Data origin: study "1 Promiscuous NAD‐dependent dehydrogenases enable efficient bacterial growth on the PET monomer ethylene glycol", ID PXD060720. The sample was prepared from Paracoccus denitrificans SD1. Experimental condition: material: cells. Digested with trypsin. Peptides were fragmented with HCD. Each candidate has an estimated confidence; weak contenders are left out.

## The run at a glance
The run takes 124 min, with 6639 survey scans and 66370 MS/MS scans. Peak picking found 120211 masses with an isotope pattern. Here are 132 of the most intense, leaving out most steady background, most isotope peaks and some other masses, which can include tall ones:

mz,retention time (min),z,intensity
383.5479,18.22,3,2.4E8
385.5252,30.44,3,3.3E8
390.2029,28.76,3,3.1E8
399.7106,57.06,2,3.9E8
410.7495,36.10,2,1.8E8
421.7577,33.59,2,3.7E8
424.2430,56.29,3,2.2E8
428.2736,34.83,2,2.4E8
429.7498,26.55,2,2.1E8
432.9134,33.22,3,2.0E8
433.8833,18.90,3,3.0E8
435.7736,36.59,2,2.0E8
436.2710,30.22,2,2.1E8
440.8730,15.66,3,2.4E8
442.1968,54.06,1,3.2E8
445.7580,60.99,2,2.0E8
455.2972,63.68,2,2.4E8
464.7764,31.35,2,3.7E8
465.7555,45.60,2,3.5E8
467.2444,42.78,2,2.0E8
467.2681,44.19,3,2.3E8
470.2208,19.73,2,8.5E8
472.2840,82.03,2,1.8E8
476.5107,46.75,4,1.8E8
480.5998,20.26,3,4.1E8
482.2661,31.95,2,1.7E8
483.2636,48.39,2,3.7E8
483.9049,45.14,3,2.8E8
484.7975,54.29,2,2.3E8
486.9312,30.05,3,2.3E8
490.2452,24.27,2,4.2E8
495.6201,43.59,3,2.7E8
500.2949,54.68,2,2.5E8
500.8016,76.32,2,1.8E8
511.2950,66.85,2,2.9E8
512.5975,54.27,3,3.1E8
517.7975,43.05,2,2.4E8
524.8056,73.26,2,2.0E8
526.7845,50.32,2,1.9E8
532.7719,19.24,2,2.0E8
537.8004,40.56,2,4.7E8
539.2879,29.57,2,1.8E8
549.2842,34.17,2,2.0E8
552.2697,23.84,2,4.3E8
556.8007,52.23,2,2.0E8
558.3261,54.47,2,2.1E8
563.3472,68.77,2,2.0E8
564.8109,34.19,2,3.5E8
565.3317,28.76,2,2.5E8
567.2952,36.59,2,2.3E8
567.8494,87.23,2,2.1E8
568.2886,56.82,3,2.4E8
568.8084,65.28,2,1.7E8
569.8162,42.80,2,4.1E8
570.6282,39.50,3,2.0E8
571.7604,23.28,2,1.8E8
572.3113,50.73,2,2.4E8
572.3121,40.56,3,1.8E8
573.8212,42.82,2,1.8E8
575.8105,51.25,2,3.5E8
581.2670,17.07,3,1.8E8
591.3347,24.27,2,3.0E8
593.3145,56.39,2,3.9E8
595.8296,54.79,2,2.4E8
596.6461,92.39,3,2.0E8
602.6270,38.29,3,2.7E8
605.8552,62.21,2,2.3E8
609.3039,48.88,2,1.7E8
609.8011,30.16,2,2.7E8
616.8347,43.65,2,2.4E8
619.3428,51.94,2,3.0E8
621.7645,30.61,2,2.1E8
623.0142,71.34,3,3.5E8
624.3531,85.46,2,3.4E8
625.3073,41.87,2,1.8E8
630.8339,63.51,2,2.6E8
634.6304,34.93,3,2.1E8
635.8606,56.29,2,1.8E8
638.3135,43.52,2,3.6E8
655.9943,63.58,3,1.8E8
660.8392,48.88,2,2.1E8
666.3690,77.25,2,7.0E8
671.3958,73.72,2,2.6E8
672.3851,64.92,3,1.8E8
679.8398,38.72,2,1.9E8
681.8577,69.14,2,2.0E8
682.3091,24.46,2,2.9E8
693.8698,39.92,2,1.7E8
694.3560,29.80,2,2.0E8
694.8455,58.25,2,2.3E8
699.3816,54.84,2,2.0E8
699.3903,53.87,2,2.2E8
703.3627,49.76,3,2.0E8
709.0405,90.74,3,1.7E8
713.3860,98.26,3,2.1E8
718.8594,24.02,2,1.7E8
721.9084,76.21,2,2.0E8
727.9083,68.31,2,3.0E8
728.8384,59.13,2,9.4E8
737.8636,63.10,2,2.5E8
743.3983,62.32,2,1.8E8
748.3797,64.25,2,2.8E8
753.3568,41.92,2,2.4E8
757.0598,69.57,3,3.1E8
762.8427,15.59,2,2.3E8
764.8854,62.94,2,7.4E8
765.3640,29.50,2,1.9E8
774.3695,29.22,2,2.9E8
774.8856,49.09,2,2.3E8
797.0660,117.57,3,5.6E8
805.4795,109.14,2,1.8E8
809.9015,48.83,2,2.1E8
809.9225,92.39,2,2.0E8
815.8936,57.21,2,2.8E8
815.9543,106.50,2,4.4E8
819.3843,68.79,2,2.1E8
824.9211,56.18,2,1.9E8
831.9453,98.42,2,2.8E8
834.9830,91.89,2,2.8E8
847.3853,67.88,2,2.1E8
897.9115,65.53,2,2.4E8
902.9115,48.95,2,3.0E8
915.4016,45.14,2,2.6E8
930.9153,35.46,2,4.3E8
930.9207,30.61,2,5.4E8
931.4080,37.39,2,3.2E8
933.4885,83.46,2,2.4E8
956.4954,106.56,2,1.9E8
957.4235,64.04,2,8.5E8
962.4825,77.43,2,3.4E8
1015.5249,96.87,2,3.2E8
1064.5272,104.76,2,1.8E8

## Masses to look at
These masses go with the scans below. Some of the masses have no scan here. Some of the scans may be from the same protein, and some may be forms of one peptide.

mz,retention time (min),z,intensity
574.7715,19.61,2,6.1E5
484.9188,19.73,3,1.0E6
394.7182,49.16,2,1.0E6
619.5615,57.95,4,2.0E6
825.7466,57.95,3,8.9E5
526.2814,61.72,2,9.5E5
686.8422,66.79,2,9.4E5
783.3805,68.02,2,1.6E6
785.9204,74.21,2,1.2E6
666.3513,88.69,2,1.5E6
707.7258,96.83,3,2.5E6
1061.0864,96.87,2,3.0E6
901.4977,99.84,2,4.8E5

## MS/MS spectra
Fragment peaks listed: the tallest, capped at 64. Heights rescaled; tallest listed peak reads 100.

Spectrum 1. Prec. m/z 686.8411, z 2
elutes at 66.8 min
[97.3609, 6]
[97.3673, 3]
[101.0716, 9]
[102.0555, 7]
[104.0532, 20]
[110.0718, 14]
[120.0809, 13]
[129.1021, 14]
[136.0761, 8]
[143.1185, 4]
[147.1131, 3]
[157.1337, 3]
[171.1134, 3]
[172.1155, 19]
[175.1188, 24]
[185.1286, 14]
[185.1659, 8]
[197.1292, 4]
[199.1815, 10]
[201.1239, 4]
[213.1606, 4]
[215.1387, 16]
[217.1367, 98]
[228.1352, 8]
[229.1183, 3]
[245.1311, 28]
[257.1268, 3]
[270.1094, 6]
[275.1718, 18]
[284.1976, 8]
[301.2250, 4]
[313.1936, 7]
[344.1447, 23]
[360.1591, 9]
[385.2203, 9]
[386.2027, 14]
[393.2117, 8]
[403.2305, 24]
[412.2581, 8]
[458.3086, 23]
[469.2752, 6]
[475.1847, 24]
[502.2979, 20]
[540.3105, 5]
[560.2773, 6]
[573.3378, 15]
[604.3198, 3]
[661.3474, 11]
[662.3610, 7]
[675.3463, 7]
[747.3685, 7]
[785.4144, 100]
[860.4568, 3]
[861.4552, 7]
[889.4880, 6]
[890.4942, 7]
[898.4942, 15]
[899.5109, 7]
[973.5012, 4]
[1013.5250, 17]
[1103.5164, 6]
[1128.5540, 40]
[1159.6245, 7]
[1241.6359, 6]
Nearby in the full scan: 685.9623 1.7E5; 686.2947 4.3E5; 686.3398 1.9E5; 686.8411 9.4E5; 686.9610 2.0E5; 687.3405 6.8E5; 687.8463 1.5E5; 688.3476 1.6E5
Peptide matches:
  MIDDLPDDGILR [99%]
From: Patatin (Pden_2615, A1B5A8)
Explained peaks:
| m/z | ion |
|---|---|
| 104.0532 | imm. M |
| 143.1185 | int. GI-CO |
| 171.1134 | int. GI |
| 175.1188 | y1+ |
| 201.1239 | int. ID-CO |
| 217.1367 | a2+ |
| 229.1183 | int. ID |
| 245.1311 | b2+ |
| 284.1976 | int. GIL |
| 344.1447 | int. IDD |
| 360.1591 | b3+ |
| 393.2117 | y7++ |
| 458.3086 | y4+ |
| 475.1847 | b4+ |
| 573.3378 | y5+ |
| 785.4144 | y7+ |
| 898.4942 | y8+ |
| 1013.5250 | y9+ |
| 1128.5540 | y10+ |
| 1241.6359 | y11+ |

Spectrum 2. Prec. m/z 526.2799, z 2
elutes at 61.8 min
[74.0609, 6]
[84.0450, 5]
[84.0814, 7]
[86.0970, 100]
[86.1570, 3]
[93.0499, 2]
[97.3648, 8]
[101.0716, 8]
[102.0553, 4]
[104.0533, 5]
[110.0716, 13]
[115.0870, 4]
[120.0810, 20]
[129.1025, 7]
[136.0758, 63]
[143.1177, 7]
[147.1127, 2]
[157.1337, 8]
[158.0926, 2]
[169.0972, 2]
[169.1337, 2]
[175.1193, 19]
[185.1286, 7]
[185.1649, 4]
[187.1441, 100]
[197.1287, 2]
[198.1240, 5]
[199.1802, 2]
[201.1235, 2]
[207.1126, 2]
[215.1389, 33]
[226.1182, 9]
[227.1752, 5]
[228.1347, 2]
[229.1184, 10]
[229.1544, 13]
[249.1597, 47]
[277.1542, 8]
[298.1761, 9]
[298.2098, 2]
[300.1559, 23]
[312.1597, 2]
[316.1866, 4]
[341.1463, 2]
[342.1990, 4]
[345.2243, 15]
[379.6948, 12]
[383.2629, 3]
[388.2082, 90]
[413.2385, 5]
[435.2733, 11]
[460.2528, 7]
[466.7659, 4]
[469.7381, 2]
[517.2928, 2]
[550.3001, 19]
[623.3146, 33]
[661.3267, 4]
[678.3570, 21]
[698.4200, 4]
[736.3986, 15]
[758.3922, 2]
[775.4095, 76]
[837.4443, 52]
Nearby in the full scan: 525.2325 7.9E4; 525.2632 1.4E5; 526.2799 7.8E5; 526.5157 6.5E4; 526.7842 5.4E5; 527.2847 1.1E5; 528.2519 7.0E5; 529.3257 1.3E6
Peptide matches:
  LYPQDFLR [99%]
From: Transcriptional regulator, GntR family (Pden_3536, A1B7W2)
Explained peaks:
| m/z | ion |
|---|---|
| 84.0450 | imm. Q-NH3 |
| 86.0970 | imm. L/I |
| 101.0716 | imm. Q |
| 120.0810 | imm. F |
| 136.0758 | imm. Y |
| 158.0926 | y1-NH3+ |
| 175.1193 | y1+ |
| 198.1240 | int. PQ-CO |
| 226.1182 | int. PQ |
| 249.1597 | a2+ |
| 277.1542 | b2+ |
| 341.1463 | int. PQD |
| 379.6948 | y6-NH3++ |
| 388.2082 | y6++ |
| 435.2733 | y3+ |
| 469.7381 | y7++ |
| 550.3001 | y4+ |
| 661.3267 | y5-NH3+ |
| 678.3570 | y5+ |
| 758.3922 | y6-NH3+ |
| 775.4095 | y6+ |
Another precursor seems to contribute: TLTLYDLGR, 2+, precursor 526.29. Ions: b2+ 215.1389, b3+ 316.1866, y3+ 345.2243, y4+ 460.2528, y5+ 623.3146, y6+ 736.3986, y7+ 837.4443

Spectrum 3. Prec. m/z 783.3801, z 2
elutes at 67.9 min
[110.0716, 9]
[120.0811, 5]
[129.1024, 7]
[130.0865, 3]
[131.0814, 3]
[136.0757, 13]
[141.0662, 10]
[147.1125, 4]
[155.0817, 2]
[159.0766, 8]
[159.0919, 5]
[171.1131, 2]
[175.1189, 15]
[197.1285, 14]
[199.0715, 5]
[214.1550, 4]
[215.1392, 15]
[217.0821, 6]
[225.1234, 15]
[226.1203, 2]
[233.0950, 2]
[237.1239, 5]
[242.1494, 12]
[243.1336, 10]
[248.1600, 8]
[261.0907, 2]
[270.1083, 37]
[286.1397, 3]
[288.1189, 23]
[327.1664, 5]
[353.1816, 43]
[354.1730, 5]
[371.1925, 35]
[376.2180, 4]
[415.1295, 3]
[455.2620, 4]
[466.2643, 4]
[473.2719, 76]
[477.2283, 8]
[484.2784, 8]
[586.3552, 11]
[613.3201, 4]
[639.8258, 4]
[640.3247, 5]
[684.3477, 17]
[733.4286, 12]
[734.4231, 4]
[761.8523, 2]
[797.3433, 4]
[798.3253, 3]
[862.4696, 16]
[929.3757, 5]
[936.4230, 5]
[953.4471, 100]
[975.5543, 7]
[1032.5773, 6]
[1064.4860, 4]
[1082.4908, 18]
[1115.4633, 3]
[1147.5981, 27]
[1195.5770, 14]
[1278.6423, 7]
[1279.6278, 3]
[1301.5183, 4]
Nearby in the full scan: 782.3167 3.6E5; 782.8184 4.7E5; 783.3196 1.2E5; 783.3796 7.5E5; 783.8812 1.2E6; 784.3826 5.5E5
Peptide matches:
  EIQLEPGDSFQFR [99%]
From: Transcriptional regulator, XRE family (Pden_4917, A1BBT3)
Explained peaks:
| m/z | ion |
|---|---|
| 120.0811 | imm. F |
| 155.0817 | int. PG |
| 175.1189 | y1+ |
| 214.1550 | int. IQ-CO |
| 215.1392 | a2+ |
| 225.1234 | b2-H2O+ |
| 242.1494 | int. IQ |
| 243.1336 | b2+ |
| 270.1083 | int. PGD |
| 353.1816 | b3-H2O+ |
| 371.1925 | b3+ |
| 466.2643 | b4-H2O+ |
| 477.2283 | y8++ |
| 484.2784 | b4+ |
| 613.3201 | b5+ |
| 684.3477 | y5+ |
| 936.4230 | y8-NH3+ |
| 953.4471 | y8+ |
| 1064.4860 | y9-H2O+ |
| 1082.4908 | y9+ |
| 1195.5770 | y10+ |

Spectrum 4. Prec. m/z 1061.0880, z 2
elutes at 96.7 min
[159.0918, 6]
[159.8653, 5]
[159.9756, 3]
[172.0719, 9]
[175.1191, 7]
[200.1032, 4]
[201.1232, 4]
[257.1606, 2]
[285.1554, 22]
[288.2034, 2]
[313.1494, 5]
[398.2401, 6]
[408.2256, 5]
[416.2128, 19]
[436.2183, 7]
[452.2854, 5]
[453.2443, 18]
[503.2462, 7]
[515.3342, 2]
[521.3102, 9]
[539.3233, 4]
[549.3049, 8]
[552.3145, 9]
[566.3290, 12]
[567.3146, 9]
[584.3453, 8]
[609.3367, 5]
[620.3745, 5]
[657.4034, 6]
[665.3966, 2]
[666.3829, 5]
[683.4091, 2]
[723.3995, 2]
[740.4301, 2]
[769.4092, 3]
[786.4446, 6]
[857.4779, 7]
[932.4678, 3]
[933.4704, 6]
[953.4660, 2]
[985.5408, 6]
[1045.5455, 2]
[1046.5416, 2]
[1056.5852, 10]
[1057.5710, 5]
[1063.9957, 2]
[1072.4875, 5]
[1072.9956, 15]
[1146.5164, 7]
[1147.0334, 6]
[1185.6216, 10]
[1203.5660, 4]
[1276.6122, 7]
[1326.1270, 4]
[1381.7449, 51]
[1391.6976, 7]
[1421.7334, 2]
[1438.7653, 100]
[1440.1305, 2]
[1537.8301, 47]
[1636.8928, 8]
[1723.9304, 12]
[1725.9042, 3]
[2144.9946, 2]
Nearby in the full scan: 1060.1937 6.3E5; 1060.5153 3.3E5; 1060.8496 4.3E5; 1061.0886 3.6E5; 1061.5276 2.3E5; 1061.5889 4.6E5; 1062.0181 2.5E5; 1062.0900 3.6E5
Peptide matches:
  GNLLSVVGPVEAQAEAAQVLR [99%]
From: PhoH-like protein (Pden_3692, A1B8B5)
Explained peaks:
| m/z | ion |
|---|---|
| 172.0719 | b2+ |
| 175.1191 | y1+ |
| 200.1032 | int. AQ |
| 201.1232 | int. LS |
| 257.1606 | a3+ |
| 285.1554 | b3+ |
| 288.2034 | y2+ |
| 398.2401 | b4+ |
| 515.3342 | y4+ |
| 566.3290 | b6-H2O+ |
| 567.3146 | b6-NH3+ |
| 584.3453 | b6+ |
| 657.4034 | y6+ |
| 665.3966 | b7-H2O+ |
| 666.3829 | b7-NH3+ |
| 683.4091 | b7+ |
| 723.3995 | b8-NH3+ |
| 740.4301 | b8+ |
| 786.4446 | y7+ |
| 857.4779 | y8+ |
| 985.5408 | y9+ |
| 1056.5852 | y10+ |
| 1185.6216 | y11+ |
| 1381.7449 | y13+ |
| 1421.7334 | y14-NH3+ |
| 1438.7653 | y14+ |
| 1537.8301 | y15+ |
| 1636.8928 | y16+ |
| 1723.9304 | y17+ |

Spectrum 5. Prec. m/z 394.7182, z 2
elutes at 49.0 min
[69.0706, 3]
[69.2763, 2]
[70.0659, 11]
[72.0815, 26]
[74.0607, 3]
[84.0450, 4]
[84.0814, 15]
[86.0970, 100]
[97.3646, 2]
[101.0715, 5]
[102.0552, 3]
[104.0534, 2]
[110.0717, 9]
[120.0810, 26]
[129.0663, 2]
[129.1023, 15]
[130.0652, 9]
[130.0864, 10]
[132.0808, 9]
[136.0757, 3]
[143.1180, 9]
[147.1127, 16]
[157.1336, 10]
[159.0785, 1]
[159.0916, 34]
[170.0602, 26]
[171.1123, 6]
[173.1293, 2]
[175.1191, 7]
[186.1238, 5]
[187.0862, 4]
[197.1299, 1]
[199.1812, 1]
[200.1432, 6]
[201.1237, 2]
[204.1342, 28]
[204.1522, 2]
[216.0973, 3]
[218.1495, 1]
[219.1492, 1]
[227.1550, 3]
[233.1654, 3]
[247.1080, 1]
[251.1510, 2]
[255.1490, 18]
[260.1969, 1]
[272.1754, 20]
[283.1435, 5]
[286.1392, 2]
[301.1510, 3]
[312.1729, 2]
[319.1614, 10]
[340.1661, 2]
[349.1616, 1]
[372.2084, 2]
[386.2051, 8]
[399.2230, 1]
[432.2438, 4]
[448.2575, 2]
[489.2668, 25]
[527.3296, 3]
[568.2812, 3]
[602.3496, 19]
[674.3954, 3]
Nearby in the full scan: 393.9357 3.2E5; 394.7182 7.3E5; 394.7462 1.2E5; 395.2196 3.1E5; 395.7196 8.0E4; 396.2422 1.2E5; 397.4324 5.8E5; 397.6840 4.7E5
Peptide matches:
  WLGLDGK [99%]
From: Peptide deformylase (def, A0A533IB14)
Explained peaks:
| m/z | ion |
|---|---|
| 84.0814 | imm. K-NH3 |
| 86.0970 | imm. L/I |
| 129.1023 | y1-H2O+ |
| 130.0864 | y1-NH3+ |
| 143.1180 | int. LG-CO |
| 147.1127 | y1+ |
| 159.0916 | imm. W |
| 171.1123 | int. LG |
| 186.1238 | y2-H2O+ |
| 204.1342 | y2+ |
| 272.1754 | a2+ |
| 286.1392 | int. GLD |
| 301.1510 | y3-H2O+ |
| 319.1614 | y3+ |
| 386.2051 | p-NH3++ |
| 399.2230 | int. LGLD |
| 432.2438 | y4+ |
| 489.2668 | y5+ |
| 602.3496 | y6+ |

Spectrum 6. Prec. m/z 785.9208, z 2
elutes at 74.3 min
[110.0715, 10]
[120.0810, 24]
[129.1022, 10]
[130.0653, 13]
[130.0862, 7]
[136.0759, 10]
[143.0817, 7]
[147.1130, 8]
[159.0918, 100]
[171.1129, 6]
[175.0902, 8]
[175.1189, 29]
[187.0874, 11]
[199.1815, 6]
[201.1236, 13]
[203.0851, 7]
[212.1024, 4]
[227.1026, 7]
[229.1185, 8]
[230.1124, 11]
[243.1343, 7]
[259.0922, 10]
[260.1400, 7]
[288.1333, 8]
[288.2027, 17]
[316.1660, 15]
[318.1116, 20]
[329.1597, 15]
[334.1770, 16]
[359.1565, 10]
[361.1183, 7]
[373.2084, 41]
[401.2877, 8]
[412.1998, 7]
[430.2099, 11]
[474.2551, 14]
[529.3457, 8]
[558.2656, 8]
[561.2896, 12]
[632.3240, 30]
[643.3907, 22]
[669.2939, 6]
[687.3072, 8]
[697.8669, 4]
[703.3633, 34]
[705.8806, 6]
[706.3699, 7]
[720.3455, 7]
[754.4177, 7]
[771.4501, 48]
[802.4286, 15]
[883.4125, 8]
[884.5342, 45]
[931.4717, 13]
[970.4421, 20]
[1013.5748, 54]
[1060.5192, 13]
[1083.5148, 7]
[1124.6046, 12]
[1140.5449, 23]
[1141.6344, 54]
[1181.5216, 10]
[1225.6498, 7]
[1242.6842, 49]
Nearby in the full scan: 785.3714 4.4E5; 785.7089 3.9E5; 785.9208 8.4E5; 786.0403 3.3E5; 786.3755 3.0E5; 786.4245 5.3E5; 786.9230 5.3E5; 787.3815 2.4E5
Peptide matches:
  AAWTQEIQNQILR [99%]
From: Patatin (Pden_2615, A1B5A8)
Explained peaks:
| m/z | ion |
|---|---|
| 143.0817 | b2+ |
| 159.0918 | imm. W |
| 175.1189 | y1+ |
| 212.1024 | int. TQ-H2O |
| 230.1124 | int. TQ |
| 243.1343 | int. EI |
| 260.1400 | int. WT-CO |
| 288.1333 | int. WT |
| 288.2027 | y2+ |
| 329.1597 | b3+ |
| 359.1565 | int. TQE |
| 401.2877 | y3+ |
| 412.1998 | b4-H2O+ |
| 430.2099 | b4+ |
| 529.3457 | y4+ |
| 558.2656 | b5+ |
| 643.3907 | y5+ |
| 669.2939 | b6-H2O+ |
| 687.3072 | b6+ |
| 705.8806 | y11-H2O++ |
| 706.3699 | y11-NH3++ |
| 754.4177 | y6-NH3+ |
| 771.4501 | y6+ |
| 884.5342 | y7+ |
| 1013.5748 | y8+ |
| 1124.6046 | y9-NH3+ |
| 1141.6344 | y9+ |
| 1225.6498 | y10-NH3+ |
| 1242.6842 | y10+ |

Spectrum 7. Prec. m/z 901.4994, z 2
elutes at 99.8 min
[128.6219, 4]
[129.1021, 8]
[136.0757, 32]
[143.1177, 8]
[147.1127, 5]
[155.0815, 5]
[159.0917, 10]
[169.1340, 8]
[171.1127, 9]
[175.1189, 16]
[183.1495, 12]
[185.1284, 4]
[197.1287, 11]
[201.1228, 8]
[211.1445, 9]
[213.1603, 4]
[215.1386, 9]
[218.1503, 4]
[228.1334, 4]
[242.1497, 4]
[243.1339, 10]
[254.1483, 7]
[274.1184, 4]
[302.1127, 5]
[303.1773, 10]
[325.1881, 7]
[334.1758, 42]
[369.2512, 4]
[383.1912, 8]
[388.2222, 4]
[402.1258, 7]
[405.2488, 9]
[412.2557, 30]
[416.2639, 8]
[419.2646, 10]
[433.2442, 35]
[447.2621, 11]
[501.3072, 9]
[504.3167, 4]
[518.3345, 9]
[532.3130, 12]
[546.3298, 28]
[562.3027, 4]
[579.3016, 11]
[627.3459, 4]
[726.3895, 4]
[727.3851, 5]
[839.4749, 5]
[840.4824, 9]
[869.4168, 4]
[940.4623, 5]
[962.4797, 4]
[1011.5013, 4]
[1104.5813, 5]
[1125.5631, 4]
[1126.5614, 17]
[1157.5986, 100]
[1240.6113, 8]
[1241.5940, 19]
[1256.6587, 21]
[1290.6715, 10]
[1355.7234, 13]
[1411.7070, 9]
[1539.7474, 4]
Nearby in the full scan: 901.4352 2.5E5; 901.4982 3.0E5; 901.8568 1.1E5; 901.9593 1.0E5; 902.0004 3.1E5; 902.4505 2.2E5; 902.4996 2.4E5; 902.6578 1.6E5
Peptide matches:
  IGYLVVPAALNEAMAAAK [90%]
From: Transcriptional regulator, GntR family (Pden_4833, A1BBJ9)
Explained peaks:
| m/z | ion |
|---|---|
| 129.1021 | y1-H2O+ |
| 136.0757 | imm. Y |
| 143.1177 | a2+ |
| 147.1127 | y1+ |
| 169.1340 | int. VP-CO |
| 171.1127 | b2+ |
| 185.1284 | int. AL |
| 197.1287 | int. VP |
| 201.1228 | y2-NH3+ |
| 213.1603 | int. LV |
| 218.1503 | y2+ |
| 228.1334 | int. LN |
| 334.1758 | b3+ |
| 419.2646 | a4+ |
| 433.2442 | int. GYLV |
| 447.2621 | b4+ |
| 518.3345 | a5+ |
| 546.3298 | b5+ |
| 562.3027 | y6+ |
| 579.3016 | y12++ |
| 726.3895 | y15-NH3++ |
| 1157.5986 | y12+ |
| 1256.6587 | y13+ |
| 1355.7234 | y14+ |

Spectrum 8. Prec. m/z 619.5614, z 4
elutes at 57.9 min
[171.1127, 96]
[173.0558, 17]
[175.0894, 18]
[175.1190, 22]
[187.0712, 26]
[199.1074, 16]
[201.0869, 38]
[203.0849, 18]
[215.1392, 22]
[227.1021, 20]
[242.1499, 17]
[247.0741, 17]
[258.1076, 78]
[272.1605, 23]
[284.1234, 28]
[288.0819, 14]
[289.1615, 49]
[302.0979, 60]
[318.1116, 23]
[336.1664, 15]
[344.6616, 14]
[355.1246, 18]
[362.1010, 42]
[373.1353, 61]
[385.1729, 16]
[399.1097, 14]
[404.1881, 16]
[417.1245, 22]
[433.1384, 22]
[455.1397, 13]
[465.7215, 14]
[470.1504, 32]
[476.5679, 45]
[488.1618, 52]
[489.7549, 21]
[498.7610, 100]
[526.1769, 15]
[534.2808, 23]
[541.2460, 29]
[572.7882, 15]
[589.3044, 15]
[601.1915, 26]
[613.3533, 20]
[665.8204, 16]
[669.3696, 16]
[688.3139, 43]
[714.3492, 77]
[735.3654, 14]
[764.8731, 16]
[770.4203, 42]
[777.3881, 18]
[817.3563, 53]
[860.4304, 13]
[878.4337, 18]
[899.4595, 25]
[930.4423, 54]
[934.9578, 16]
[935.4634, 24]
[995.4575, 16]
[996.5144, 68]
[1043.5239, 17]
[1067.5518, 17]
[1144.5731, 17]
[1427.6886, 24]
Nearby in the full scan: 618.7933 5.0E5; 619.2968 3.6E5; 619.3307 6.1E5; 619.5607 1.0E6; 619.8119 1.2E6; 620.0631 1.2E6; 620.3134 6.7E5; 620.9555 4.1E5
Peptide matches:
  GLTPTHPATATPGETLLEFHDNR [99%]
From: PhoH-like protein (Pden_3692, A1B8B5)
Explained peaks:
| m/z | ion |
|---|---|
| 171.1127 | b2+ |
| 175.1190 | y1+ |
| 272.1605 | b3+ |
| 284.1234 | int. PGE |
| 289.1615 | y2+ |
| 336.1664 | int. PTH |
| 344.6616 | y5++ |
| 385.1729 | int. TPGE |
| 404.1881 | y3+ |
| 465.7215 | y7++ |
| 476.5679 | y12+++ |
| 541.2460 | y4+ |
| 572.7882 | y9++ |
| 589.3044 | b6-H2O+ |
| 665.8204 | y11++ |
| 688.3139 | y5+ |
| 714.3492 | y12++ |
| 735.3654 | y20+++ |
| 764.8731 | y13++ |
| 817.3563 | y6+ |
| 930.4423 | y7+ |
| 934.9578 | y17++ |
| 935.4634 | y17++ 13C |
| 1043.5239 | y8+ |
| 1144.5731 | y9+ |
| 1427.6886 | y12+ |

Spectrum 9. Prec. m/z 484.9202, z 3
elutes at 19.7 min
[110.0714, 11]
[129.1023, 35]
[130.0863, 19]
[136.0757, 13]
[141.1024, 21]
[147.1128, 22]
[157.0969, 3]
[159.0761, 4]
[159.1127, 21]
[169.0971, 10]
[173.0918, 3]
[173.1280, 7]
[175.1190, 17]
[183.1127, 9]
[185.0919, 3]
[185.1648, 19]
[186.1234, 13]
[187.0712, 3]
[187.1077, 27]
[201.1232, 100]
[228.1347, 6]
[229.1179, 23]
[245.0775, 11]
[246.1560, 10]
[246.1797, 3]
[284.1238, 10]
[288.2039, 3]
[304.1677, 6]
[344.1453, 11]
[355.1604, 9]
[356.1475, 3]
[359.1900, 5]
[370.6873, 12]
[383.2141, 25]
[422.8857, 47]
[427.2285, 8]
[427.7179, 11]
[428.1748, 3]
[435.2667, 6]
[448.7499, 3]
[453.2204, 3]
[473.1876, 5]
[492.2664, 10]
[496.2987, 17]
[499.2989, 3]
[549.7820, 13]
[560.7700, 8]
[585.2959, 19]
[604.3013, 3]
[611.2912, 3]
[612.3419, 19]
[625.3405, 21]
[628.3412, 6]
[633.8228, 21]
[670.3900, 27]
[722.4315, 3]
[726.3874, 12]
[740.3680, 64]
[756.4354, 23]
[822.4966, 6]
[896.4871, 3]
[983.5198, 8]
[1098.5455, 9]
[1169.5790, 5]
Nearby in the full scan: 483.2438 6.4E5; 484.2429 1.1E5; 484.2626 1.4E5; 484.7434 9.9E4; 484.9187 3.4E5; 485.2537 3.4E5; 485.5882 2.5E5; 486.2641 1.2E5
Peptide matches:
  VSPADSGLNPRPDK [99%]
From: Patatin (Pden_2615, A1B5A8)
Explained peaks:
| m/z | ion |
|---|---|
| 129.1023 | y1-H2O+ |
| 130.0863 | y1-NH3+ |
| 147.1128 | y1+ |
| 159.1127 | a2+ |
| 169.0971 | b2-H2O+ |
| 187.1077 | b2+ |
| 284.1238 | int. PAD |
| 359.1900 | y3+ |
| 422.8857 | y12+++ |
| 428.1748 | int. PADSG |
| 448.7499 | y8++ |
| 492.2664 | y9++ |
| 549.7820 | y10++ |
| 585.2959 | y11++ |
| 612.3419 | y5+ |
| 633.8228 | y12++ |
| 726.3874 | y6+ |
| 896.4871 | y8+ |
| 983.5198 | y9+ |
| 1098.5455 | y10+ |
| 1169.5790 | y11+ |

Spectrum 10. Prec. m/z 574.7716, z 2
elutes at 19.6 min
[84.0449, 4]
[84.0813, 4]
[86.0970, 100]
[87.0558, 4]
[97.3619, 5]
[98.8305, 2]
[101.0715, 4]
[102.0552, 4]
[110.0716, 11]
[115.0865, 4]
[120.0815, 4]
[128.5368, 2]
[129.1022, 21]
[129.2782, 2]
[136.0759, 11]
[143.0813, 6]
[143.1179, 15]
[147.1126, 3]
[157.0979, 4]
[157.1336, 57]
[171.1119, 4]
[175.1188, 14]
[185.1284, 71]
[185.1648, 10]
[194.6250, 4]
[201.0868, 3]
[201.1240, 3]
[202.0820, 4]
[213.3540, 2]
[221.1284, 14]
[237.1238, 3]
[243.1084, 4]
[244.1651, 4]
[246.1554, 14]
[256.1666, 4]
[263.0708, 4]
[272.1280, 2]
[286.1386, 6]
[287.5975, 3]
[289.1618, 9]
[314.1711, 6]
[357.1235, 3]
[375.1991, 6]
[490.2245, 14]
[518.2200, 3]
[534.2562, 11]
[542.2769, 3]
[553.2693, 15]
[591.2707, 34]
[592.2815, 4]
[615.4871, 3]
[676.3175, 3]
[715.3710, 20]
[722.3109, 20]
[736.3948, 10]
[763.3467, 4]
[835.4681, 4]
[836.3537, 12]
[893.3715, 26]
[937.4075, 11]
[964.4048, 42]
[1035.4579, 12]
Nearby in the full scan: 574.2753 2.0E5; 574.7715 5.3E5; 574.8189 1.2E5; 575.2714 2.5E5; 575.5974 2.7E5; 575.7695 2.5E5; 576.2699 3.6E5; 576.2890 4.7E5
Peptide matches:
  LAAGNMTDEAR [99%]
From: Transcriptional regulator, GntR family (Pden_3536, A1B7W2)
Explained peaks:
| m/z | ion |
|---|---|
| 84.0449 | imm. E-H2O |
| 86.0970 | imm. L/I |
| 87.0558 | imm. N |
| 102.0552 | imm. E |
| 115.0865 | int. AA-CO |
| 143.0813 | int. AA |
| 157.1336 | a2+ |
| 175.1188 | y1+ |
| 185.1284 | b2+ |
| 201.0868 | int. EA |
| 243.1084 | int. AGN |
| 246.1554 | y2+ |
| 256.1666 | b3+ |
| 375.1991 | y3+ |
| 490.2245 | y4+ |
| 518.2200 | y10++ |
| 591.2707 | y5+ |
| 722.3109 | y6+ |
| 836.3537 | y7+ |
| 893.3715 | y8+ |
| 964.4048 | y9+ |
| 1035.4579 | y10+ |

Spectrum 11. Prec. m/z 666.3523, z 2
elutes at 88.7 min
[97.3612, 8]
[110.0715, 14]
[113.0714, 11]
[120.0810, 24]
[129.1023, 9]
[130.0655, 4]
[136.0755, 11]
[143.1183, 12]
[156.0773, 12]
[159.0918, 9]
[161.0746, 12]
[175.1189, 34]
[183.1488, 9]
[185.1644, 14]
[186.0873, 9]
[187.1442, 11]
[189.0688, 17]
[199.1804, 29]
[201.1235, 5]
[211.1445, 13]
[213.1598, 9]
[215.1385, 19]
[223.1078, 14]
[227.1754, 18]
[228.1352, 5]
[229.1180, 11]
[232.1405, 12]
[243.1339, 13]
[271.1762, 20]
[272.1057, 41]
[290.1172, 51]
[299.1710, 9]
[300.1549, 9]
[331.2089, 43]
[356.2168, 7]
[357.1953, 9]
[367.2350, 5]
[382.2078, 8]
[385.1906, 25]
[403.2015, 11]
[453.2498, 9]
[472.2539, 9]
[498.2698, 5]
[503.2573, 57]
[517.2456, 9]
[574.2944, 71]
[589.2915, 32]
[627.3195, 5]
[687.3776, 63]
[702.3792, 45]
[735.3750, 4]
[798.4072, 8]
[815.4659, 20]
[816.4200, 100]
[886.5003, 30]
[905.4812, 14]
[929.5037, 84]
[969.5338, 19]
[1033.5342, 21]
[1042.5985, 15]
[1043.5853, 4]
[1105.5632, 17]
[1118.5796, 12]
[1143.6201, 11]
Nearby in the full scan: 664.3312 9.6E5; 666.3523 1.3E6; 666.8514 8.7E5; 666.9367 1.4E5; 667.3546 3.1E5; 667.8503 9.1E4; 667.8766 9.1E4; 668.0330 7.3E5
Peptide matches:
  GMTLLELAGDVGR [99%]
From: Transcriptional regulator, XRE family (Pden_4917, A1BBT3)
Explained peaks:
| m/z | ion |
|---|---|
| 161.0746 | a2+ |
| 175.1189 | y1+ |
| 187.1442 | int. TL-CO |
| 189.0688 | b2+ |
| 199.1804 | int. LL-CO |
| 215.1385 | int. TL |
| 227.1754 | int. LL |
| 232.1405 | y2+ |
| 243.1339 | int. LE |
| 272.1057 | b3-H2O+ |
| 290.1172 | b3+ |
| 331.2089 | y3+ |
| 356.2168 | int. LLE |
| 385.1906 | b4-H2O+ |
| 403.2015 | b4+ |
| 498.2698 | b5-H2O+ |
| 503.2573 | y5+ |
| 574.2944 | y6+ |
| 627.3195 | b6-H2O+ |
| 687.3776 | y7+ |
| 798.4072 | y8-H2O+ |
| 816.4200 | y8+ |
| 929.5037 | y9+ |
| 1042.5985 | y10+ |

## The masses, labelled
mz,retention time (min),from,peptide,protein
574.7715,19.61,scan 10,LAAGNMTDEAR,"Transcriptional regulator, GntR family (A1B7W2)"
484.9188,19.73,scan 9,VSPADSGLNPRPDK,Patatin (A1B5A8)
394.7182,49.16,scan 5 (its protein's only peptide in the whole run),WLGLDGK,def (rests on one peptide)
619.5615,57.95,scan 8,GLTPTHPATATPGETLLEFHDNR,PhoH-like protein (A1B8B5)
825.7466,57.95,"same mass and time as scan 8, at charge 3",GLTPTHPATATPGETLLEFHDNR,PhoH-like protein (A1B8B5)
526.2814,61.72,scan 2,LYPQDFLR,"Transcriptional regulator, GntR family (A1B7W2)"
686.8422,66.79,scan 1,MIDDLPDDGILR,Patatin (A1B5A8)
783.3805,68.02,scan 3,EIQLEPGDSFQFR,"Transcriptional regulator, XRE family (A1BBT3)"
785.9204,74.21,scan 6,AAWTQEIQNQILR,Patatin (A1B5A8)
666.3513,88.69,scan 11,GMTLLELAGDVGR,"Transcriptional regulator, XRE family (A1BBT3)"
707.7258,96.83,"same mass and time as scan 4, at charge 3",GNLLSVVGPVEAQAEAAQVLR,PhoH-like protein (A1B8B5)
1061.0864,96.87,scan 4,GNLLSVVGPVEAQAEAAQVLR,PhoH-like protein (A1B8B5)
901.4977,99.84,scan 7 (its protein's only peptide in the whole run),IGYLVVPAALNEAMAAAK,"Transcriptional regulator, GntR family (A1BBJ9) (rests on one peptide)"

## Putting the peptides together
- Scans 1, 6 and 9: 3 peptides of Patatin (Pden_2615, A1B5A8). These scans cover residues 642-655, 702-714 and 796-807 of its 926 residues.
- Scans 2 and 10: 2 peptides of Transcriptional regulator, GntR family (Pden_3536, A1B7W2). These scans cover residues 94-104 and 220-227 of its 247 residues.
- Scans 3 and 11: 2 peptides of Transcriptional regulator, XRE family (Pden_4917, A1BBT3). These scans cover residues 17-29 and 147-159 of its 184 residues.
- Scans 4 and 8: 2 peptides of PhoH-like protein (Pden_3692, A1B8B5). These scans cover residues 2-24 and 52-72 of its 375 residues.